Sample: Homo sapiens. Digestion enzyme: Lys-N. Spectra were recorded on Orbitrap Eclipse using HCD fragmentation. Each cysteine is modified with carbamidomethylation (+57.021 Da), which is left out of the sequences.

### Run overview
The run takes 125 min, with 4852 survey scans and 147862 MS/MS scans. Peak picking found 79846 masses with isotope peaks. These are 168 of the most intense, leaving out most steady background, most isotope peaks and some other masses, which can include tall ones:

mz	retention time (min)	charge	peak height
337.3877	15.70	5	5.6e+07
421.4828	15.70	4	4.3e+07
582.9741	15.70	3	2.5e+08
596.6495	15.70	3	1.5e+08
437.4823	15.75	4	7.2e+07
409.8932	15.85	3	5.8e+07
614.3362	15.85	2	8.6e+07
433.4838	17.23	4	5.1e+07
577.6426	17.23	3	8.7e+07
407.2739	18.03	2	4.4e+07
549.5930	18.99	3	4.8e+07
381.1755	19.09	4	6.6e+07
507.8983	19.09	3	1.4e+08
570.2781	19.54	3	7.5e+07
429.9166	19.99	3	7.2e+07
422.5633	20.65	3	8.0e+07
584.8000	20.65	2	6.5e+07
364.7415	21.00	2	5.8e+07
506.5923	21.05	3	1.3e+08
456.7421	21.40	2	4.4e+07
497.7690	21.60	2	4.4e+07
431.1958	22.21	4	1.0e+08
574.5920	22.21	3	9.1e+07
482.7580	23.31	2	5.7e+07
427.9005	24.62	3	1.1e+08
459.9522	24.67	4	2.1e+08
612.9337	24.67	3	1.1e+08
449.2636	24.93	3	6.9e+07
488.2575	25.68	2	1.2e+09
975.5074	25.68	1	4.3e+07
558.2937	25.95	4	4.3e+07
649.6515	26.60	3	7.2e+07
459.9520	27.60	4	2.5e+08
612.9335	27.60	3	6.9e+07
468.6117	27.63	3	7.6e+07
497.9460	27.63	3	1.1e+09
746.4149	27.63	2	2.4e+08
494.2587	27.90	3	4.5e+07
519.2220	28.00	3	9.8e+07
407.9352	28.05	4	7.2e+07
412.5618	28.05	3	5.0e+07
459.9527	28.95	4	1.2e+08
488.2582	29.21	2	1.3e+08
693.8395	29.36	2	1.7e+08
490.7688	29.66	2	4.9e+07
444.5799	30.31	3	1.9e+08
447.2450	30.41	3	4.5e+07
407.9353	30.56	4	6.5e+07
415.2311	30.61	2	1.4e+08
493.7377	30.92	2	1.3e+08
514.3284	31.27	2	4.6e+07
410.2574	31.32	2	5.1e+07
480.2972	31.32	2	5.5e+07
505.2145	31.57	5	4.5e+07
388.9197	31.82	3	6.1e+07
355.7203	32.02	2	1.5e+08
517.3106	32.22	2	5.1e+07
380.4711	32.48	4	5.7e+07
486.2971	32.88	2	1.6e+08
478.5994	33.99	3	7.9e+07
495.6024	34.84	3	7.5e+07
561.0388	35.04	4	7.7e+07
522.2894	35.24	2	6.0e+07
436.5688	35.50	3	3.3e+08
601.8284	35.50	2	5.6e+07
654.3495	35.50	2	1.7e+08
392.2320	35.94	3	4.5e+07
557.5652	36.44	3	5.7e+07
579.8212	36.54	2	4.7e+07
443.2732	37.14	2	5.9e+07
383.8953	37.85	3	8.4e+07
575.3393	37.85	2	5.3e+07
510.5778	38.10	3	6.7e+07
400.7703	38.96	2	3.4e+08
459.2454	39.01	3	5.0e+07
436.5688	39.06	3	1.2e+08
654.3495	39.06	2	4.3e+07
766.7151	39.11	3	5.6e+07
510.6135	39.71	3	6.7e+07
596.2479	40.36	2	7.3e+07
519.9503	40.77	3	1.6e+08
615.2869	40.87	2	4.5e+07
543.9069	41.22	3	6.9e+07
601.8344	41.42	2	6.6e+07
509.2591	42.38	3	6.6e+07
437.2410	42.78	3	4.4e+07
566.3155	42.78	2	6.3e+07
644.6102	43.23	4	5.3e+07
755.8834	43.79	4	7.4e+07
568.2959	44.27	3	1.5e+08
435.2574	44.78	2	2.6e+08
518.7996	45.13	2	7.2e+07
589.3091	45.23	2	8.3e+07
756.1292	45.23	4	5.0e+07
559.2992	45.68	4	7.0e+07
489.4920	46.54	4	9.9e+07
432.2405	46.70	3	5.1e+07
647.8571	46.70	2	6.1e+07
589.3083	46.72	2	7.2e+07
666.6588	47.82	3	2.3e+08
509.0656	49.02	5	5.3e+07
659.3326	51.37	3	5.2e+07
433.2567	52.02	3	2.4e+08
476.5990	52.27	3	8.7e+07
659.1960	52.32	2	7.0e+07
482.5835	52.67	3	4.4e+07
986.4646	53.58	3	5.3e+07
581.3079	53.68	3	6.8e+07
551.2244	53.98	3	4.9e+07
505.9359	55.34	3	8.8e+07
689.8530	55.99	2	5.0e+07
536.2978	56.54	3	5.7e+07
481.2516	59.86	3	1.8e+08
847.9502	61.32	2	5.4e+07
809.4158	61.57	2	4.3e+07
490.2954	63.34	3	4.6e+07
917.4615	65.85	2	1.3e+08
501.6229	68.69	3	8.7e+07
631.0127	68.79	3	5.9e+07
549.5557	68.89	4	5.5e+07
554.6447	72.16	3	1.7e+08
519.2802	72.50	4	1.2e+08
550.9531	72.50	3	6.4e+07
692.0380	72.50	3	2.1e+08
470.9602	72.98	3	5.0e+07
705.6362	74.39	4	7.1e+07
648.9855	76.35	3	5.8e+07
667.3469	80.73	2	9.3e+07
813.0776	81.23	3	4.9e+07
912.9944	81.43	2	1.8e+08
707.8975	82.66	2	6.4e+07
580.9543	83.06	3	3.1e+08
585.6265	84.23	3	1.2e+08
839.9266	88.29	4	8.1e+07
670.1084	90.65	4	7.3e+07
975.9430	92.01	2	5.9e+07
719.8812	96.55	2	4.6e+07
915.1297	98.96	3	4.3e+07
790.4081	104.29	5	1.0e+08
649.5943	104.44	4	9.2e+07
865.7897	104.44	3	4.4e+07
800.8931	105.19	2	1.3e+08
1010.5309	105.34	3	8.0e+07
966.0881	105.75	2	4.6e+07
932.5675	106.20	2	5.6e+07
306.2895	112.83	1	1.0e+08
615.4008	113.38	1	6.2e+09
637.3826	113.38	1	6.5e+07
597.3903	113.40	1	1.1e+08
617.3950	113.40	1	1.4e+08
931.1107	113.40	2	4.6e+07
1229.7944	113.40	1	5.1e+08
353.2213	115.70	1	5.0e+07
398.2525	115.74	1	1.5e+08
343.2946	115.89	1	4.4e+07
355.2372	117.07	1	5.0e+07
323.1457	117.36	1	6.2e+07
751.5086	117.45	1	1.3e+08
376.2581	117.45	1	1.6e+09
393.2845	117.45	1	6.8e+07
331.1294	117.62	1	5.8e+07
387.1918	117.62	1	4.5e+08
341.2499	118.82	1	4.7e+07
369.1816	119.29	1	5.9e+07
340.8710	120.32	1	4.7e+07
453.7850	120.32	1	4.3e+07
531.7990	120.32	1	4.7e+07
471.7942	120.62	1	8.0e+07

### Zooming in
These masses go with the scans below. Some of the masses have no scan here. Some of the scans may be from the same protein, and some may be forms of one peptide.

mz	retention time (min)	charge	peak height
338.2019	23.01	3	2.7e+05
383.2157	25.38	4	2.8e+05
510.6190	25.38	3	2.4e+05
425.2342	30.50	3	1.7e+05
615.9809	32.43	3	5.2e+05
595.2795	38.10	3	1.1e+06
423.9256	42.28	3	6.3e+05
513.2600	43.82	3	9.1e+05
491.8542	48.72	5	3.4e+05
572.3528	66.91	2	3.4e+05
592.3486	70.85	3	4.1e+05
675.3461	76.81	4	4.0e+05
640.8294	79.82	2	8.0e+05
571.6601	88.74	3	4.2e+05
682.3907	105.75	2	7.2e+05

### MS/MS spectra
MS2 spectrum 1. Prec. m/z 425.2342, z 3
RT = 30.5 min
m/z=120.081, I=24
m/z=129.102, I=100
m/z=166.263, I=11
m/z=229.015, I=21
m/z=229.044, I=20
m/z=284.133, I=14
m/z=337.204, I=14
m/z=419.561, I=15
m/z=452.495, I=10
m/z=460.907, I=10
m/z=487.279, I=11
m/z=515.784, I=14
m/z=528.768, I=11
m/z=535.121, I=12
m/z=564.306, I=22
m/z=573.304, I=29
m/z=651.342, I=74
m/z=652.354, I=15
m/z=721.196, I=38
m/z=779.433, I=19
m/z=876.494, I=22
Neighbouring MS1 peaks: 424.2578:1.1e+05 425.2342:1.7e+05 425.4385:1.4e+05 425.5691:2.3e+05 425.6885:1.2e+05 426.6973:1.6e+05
Annotated peaks: y4 (564.306), y5 +S (651.342), y6 +K (779.433), y7 +P (876.494), y8^2 +P (487.279), y9^2 +G (515.784), y10^2 +D (573.304), precursor-NH3^3 (419.561), imm. F (120.081)
Peptide matches:
1. KDGPPKSFREL: 0.99
Source protein: (E3-independent) E2 ubiquitin-conjugating enzyme (UBE2O, Q9C0C9)

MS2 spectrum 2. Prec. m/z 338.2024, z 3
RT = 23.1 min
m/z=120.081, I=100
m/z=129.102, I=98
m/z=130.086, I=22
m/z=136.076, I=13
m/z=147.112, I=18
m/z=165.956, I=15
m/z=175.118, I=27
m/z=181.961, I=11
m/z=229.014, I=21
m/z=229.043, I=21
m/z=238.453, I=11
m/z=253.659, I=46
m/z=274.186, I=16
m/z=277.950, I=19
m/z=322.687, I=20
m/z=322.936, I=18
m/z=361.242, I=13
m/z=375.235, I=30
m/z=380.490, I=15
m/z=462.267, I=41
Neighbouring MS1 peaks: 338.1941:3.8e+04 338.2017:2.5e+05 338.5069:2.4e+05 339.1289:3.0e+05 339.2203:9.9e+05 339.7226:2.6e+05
Annotated peaks: y1 +R (175.118), y2 +V (274.186), y3 +T (375.235), y4 +S (462.267), b2^2 +KK (129.102), imm. F (120.081)
Peptide matches:
1. KKFFSTVR: 0.98
Source protein: (E3-independent) E2 ubiquitin-conjugating enzyme (UBE2O, Q9C0C9)

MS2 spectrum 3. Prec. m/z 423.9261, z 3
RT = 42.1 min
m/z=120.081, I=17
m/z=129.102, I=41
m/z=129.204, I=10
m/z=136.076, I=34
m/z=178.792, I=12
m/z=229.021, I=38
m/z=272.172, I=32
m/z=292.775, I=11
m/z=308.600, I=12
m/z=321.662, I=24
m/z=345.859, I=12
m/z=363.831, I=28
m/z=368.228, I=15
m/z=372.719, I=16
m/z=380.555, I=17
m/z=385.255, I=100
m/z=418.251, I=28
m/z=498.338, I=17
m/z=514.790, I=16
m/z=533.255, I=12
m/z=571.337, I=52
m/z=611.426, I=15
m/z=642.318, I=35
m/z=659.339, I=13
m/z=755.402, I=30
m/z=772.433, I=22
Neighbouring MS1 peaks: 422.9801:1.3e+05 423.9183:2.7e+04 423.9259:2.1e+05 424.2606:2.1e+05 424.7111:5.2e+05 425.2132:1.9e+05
Annotated peaks: y3 +PRL (385.255), y4 +I (498.338), y5 +L (611.426), y10^2 (571.337), b6 (659.339), b7 +L (772.433), y3-NH3 (368.228), b6-NH3 (642.318), b6-NH3^2 (321.662), b7-NH3 (755.402), precursor-NH3^3 (418.251)
Peptide matches:
1. KGRSTELIPRL: 0.90
Source protein: Protein O-GlcNAcase (OGA, O60502)

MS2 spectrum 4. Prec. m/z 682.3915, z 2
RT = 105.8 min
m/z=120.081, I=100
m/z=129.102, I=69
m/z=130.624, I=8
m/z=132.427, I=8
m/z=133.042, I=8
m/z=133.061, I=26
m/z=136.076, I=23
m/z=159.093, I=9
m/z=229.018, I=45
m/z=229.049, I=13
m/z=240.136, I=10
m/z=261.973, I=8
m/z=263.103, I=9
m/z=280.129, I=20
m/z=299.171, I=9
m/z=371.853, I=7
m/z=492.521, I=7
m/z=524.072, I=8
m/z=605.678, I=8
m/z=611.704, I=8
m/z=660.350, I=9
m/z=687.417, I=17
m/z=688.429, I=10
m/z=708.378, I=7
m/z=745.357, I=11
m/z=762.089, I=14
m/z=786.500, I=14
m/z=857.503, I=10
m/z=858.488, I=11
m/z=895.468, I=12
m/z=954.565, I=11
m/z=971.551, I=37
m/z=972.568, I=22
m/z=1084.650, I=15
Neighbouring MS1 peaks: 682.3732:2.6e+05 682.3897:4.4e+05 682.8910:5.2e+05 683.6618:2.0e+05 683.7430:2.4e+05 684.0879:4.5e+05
Annotated peaks: y1 +N (133.061), y2 +F (280.129), y8 (895.468), b6 (687.417), b10 (1084.650), y2-NH3 (263.103), int(NLA) (299.171), imm. F (120.081)
Peptide matches:
1. KLNLAFVANLFN: 0.99
Source protein: Plastin-3 (PLS3, P13797) (or a close relative)

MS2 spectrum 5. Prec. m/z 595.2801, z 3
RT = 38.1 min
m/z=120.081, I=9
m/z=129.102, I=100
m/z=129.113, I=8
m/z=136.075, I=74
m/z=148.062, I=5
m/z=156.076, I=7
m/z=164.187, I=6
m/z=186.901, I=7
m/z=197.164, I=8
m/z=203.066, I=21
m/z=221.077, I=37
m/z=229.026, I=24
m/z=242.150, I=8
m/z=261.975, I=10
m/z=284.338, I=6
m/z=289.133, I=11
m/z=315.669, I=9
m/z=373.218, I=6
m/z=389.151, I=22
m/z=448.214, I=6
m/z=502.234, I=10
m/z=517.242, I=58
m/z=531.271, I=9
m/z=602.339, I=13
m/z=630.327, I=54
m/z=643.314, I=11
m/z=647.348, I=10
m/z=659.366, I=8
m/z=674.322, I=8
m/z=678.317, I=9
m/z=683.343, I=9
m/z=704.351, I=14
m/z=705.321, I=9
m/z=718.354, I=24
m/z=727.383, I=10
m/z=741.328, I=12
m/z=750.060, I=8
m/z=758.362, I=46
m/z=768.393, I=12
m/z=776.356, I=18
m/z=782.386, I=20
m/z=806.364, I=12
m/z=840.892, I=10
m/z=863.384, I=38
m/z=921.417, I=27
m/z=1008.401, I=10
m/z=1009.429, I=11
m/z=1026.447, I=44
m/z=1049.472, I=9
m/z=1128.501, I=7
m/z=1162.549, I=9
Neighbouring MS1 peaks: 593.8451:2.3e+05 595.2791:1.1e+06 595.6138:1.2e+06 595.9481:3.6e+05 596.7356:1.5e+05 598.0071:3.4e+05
Annotated peaks: y2 +DS (221.077), y6 (705.321), y7 +A (776.356), y8 +S (863.384), y9 +Y (1026.447), b2 +KC (289.133), b4 +EV (517.242), b5 +L (630.327), b5^2 (315.669), b12^2 (718.354), b13^2 +Q (782.386), y2-H2O (203.066), y9-NH3 (1009.429), b11-NH3^2 (674.322), int(LQ) (242.150), int(CEV) (389.151), int(CEVL) (502.234), imm. R (129.113), imm. Y (136.075)
Peptide matches:
1. KCEVLQYSAREAQDS: 0.99
Source protein: NADH dehydrogenase [ubiquinone] 1 alpha subcomplex subunit 10, mitochondrial (NDUFA10, O95299)

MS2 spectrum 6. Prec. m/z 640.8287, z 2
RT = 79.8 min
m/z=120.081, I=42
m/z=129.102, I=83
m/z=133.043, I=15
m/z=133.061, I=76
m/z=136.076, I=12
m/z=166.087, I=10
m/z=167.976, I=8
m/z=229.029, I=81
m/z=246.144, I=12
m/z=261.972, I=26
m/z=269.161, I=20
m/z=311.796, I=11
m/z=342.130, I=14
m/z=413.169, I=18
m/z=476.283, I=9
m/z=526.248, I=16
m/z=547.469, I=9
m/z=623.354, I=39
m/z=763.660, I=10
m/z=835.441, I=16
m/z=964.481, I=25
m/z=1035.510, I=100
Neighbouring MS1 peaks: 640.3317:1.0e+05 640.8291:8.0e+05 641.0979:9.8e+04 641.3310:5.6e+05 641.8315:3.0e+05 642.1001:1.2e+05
Annotated peaks: y1 +N (133.061), y2 +I (246.144), b4 (476.283), b5 +F (623.354), b7 +PD (835.441), b8 +E (964.481), b9 +A (1035.510), int(PDE) (342.130), int(PDEA) (413.169), int(PDEAI) (526.248), imm. F (120.081)
Peptide matches:
1. KSLFFPDEAIN: 0.99
Source protein: Glutamate--cysteine ligase catalytic subunit (GCLC, P48506)

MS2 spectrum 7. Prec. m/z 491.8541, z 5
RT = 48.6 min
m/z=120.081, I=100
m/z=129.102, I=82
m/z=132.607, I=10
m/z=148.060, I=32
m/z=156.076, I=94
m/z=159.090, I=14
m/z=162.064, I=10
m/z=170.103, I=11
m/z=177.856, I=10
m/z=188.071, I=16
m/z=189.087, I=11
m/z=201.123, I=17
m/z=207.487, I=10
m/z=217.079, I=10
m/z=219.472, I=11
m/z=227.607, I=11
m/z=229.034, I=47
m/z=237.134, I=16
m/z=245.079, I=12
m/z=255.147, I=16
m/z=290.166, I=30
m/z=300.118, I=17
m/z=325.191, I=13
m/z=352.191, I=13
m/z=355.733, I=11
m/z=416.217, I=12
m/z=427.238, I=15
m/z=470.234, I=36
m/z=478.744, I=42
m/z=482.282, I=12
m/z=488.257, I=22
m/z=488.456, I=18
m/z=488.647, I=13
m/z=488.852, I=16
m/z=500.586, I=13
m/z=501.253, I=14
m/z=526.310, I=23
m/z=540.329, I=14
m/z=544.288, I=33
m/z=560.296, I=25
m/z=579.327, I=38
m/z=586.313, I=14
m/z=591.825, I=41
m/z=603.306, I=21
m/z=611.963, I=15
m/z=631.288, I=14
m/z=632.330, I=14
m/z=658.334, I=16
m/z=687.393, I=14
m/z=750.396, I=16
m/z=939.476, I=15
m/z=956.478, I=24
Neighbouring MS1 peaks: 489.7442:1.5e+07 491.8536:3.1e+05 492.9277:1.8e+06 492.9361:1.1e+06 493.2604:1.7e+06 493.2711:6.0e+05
Annotated peaks: y1 +H (156.076), y2 +V (255.147), y4 +NL (482.282), y5 +P (579.327), y5^2 (290.166), y9^2 (544.288), y11^2 +DL (658.334), y13^2 +PS (750.396), y13^3 (500.586), b4 (526.310), b8 (956.478), b8^2 (478.744), y2-H2O (237.134), y10-H2O^2 (591.825), b8-NH3^2 (470.234), precursor-H2O^5 (488.257), precursor-NH3^5 (488.456), int(DPS) (300.118), imm. F (120.081)
Peptide matches:
1. KLFHVSEDPSDLNEKHPNLVH: 0.90
Source protein: Glycogen debranching enzyme (AGL, P35573)

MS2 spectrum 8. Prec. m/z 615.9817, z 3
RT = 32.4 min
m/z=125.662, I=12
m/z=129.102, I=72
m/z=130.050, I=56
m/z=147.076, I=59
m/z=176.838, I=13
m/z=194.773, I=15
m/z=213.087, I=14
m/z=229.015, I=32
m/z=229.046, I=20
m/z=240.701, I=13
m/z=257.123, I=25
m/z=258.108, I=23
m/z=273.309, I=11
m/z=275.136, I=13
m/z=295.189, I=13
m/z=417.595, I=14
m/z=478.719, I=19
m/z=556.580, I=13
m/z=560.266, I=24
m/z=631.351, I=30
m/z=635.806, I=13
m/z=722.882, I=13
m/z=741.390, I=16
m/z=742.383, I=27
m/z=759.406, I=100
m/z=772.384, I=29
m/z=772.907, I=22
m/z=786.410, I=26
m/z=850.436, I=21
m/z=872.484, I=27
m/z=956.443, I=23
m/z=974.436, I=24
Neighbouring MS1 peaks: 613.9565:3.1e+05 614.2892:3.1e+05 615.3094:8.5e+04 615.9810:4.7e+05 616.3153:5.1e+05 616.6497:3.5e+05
Annotated peaks: y1 +Q (147.076), y2 +Q (275.136), y5 +RTV (631.351), y6 +Q (759.406), y7 +I (872.484), b5 (560.266), b9 (974.436), b14^2 (786.410), b15^2 +Q (850.436), y1-NH3 (130.050), y2-H2O (257.123), y2-NH3 (258.108), y6-H2O (741.390), y6-NH3 (742.383), b9-H2O (956.443), b9-H2O^2 (478.719), int(PD) (213.087)
Peptide matches:
1. KESQSPDTTIQRTVQQ: 0.90
Source protein: Transportin-1 (TNPO1, Q92973)

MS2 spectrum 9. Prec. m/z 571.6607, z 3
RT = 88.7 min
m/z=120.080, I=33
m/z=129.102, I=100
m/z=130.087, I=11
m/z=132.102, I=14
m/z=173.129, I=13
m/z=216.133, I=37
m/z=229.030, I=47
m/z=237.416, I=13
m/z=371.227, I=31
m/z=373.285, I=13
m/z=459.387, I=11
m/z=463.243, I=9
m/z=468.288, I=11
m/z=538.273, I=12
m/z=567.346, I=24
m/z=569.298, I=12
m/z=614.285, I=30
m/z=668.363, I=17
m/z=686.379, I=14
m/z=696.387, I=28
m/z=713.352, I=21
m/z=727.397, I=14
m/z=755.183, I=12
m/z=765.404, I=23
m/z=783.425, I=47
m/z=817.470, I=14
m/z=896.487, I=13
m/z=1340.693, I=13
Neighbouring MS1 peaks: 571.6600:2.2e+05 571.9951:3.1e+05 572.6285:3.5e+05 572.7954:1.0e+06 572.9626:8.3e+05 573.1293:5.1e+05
Annotated peaks: y1 +I (132.102), y3 +KI (373.285), y7 (817.470), b3 +KEI (371.227), b4 +P (468.288), b5 +V (567.346), b6 +E (696.387), b7 +S (783.425), b12 (1340.693), b7-H2O (765.404), b10-NH3^2 (569.298)
Peptide matches:
1. KEIPVESIEEVSKII: 0.99
Source protein: Protein O-GlcNAcase (OGA, O60502)

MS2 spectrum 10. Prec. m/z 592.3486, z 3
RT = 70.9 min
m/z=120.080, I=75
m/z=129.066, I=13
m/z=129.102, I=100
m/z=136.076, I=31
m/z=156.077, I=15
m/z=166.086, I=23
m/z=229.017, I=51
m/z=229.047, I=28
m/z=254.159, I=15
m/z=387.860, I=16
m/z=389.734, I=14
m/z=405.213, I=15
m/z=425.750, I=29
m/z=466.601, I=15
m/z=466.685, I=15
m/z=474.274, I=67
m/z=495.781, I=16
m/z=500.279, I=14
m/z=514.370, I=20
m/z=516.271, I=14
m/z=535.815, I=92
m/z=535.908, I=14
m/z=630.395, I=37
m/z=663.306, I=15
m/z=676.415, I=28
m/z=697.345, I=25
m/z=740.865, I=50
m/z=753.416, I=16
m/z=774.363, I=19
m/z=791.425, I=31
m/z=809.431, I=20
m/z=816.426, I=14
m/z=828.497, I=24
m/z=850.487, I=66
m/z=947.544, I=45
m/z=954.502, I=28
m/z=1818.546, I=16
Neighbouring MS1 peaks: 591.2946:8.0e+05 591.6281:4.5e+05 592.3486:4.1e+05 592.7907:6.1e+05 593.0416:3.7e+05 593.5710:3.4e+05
Annotated peaks: y7 (850.487), y7^2 (425.750), y8 +P (947.544), y8^2 (474.274), b5 (630.395), b7 +PT (828.497), imm. F (120.080)
Peptide matches:
1. KLFQLPTPPLSRHQL: 0.60
2. none of these: 0.40
Source protein: Choline/ethanolaminephosphotransferase 1 (CEPT1, Q9Y6K0), if the peptide is right

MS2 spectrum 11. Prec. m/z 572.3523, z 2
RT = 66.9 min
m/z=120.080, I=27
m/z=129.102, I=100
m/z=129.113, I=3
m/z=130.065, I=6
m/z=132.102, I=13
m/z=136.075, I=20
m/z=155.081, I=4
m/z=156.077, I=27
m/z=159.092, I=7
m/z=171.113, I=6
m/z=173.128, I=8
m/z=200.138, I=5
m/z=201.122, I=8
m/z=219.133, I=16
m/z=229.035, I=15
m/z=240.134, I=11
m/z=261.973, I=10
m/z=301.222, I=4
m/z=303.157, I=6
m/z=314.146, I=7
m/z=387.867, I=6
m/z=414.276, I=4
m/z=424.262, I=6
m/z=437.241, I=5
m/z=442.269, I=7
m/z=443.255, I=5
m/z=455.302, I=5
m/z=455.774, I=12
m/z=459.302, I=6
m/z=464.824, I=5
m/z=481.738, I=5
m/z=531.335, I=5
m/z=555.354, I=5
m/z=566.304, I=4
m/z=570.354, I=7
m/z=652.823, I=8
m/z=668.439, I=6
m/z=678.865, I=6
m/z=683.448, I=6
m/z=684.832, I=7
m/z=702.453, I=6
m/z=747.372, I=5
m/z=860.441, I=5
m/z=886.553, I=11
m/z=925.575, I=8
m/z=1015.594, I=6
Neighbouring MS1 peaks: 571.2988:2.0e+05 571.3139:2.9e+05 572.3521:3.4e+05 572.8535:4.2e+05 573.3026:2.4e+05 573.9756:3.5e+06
Annotated peaks: y1 +L (132.102), y2 +S (219.133), y6 (702.453), y8 +AI (886.553), y9 +E (1015.594), b4 (442.269), b5 +K (570.354), b6 +I (683.448), b8 +LE (925.575), y2-H2O (201.122), y4-H2O (443.255), b2-H2O (240.134), b4-H2O (424.262)
Peptide matches:
1. KEAIKILESL: 0.99
Source protein: (E3-independent) E2 ubiquitin-conjugating enzyme (UBE2O, Q9C0C9)

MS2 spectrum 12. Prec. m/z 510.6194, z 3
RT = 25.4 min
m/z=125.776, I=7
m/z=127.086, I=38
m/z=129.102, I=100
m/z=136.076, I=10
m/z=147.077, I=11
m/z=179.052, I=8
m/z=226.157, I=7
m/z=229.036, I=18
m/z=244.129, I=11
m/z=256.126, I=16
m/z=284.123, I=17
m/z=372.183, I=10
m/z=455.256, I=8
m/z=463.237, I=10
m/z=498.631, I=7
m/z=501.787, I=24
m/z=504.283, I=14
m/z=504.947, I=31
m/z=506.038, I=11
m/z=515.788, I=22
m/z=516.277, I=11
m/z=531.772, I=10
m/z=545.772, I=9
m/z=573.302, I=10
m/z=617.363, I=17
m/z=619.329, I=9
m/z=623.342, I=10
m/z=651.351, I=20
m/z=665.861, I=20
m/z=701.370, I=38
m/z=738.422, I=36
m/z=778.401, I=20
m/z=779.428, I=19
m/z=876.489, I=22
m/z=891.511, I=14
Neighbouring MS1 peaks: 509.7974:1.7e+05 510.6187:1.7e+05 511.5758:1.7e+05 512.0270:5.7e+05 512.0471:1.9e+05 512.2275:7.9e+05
Relative to scan 1, this peptide measures about 256.16 Da heavier. Recurring here: that scan's y5, y6, y7, y9^2 and y10^2.
Annotated peaks: y5 (651.351), y6 +K (779.428), y7 +P (876.489), y9^2 +GP (515.788), y10^2 +D (573.302), y12^2 +GK (665.861), y13^2 +A (701.370), precursor-NH3^3 (504.947)
Peptide matches:
1. KAGKDGPPKSFREL: 0.99
Source protein: (E3-independent) E2 ubiquitin-conjugating enzyme (UBE2O, Q9C0C9)

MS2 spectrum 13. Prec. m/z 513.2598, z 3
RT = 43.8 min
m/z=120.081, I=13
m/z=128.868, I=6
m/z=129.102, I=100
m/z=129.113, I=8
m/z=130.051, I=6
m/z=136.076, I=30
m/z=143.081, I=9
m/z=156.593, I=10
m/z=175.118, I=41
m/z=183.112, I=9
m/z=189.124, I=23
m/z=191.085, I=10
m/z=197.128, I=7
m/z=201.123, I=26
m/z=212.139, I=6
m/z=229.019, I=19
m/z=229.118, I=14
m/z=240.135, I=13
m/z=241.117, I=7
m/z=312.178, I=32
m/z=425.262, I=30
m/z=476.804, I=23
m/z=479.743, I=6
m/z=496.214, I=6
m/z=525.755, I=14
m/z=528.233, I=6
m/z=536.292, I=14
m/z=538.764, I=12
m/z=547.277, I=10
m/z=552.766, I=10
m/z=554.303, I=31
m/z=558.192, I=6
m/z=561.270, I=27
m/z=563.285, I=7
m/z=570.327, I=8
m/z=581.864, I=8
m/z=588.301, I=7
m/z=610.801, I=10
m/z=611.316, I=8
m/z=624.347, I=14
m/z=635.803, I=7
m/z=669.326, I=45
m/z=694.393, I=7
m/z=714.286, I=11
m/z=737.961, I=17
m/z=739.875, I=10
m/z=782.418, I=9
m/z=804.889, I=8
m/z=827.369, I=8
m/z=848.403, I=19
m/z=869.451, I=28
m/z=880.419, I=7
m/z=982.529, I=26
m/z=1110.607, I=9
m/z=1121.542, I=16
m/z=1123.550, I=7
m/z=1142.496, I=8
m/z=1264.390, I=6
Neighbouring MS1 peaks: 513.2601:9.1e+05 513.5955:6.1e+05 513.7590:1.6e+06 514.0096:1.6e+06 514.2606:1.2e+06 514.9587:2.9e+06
Annotated peaks: y2 +LG (189.124), b2^2 +KK (129.102), b8^2 (525.755), b9 +A (1121.542), b9^2 (561.270), b10^2 +V (610.801), b9-NH3^2 (552.766), imm. Y (136.076)
Peptide matches:
1. KKLENCNYAVELG: 0.65
2. KKIENCNYAVELG: 0.25
The I/L forms fit the peaks equally well.
Source protein: Plastin-3 (PLS3, P13797) (or a close relative)
Probable co-eluting peptide: KEVSMDDHKLSLDELHR, charge 4, m/z 513.76; its peaks: y1 (175.118), y2 (312.178), y3 (425.262), y4 (554.303), y5 (669.326), y6 (782.418), y7 (869.451), y8 (982.529)

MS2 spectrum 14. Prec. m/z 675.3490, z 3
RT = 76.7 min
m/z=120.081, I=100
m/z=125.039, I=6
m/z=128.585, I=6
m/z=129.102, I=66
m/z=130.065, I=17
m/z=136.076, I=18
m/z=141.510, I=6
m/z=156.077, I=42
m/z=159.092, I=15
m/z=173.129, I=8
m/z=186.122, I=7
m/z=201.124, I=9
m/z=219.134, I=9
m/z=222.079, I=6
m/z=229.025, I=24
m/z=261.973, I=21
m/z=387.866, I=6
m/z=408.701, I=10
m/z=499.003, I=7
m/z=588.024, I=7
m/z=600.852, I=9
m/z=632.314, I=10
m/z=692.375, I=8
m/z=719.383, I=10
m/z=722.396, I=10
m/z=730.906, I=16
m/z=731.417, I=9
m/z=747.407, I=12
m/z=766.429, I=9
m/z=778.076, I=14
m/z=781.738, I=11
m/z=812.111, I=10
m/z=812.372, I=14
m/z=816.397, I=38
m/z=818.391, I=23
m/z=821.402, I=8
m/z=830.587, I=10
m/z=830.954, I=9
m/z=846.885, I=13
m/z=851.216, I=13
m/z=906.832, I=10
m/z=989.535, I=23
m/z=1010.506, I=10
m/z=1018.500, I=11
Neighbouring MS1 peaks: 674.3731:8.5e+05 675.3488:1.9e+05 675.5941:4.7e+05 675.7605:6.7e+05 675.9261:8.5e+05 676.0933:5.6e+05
Annotated peaks: y5 (632.314), y7 +PS (816.397), y7^2 (408.701), b2 +KG (186.122), b7 (747.407), b9 +LE (989.535), y1-H2O (129.102), imm. F (120.081)
Peptide matches:
1. KGEVFSVLEFAPSNHSFK as its M+1 isotope: 0.90
Source protein: (E3-independent) E2 ubiquitin-conjugating enzyme (UBE2O, Q9C0C9)

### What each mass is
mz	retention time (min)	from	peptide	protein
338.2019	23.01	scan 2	KKFFSTVR	UBE2O
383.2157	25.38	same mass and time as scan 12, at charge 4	KAGKDGPPKSFREL	UBE2O
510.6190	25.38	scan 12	KAGKDGPPKSFREL	UBE2O
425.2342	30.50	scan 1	KDGPPKSFREL	UBE2O
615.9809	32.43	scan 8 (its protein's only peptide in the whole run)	KESQSPDTTIQRTVQQ	TNPO1 (rests on one peptide)
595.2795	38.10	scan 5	KCEVLQYSAREAQDS	NDUFA10
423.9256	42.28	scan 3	KGRSTELIPRL	OGA
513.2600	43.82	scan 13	KKLENCNYAVELG (I or L uncertain)	PLS3 (or a close relative)
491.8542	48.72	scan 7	KLFHVSEDPSDLNEKHPNLVH	AGL
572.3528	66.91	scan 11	KEAIKILESL	UBE2O
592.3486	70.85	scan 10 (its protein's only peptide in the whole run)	KLFQLPTPPLSRHQL (uncertain)	CEPT1, if the peptide is right (rests on one peptide)
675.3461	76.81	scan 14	KGEVFSVLEFAPSNHSFK as its M+1 isotope	UBE2O
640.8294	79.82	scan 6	KSLFFPDEAIN	GCLC
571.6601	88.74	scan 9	KEIPVESIEEVSKII	OGA
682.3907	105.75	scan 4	KLNLAFVANLFN	PLS3 (or a close relative)

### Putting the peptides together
- Scans 1, 2, 11, 12 and 14: 5 peptides of (E3-independent) E2 ubiquitin-conjugating enzyme (UBE2O, Q9C0C9). These scans cover residues 801-824, 925-942 and 952-959 of its 1292 residues.
- Scans 3 and 9: 2 peptides of Protein O-GlcNAcase (OGA, O60502). These scans cover residues 257-271 and 297-307 of its 916 residues.
- Scans 4 and 13: 2 peptides of Plastin-3 (PLS3, P13797). These scans cover residues 364-375 and 458-470 of its 630 residues. Each could also come from a close relative.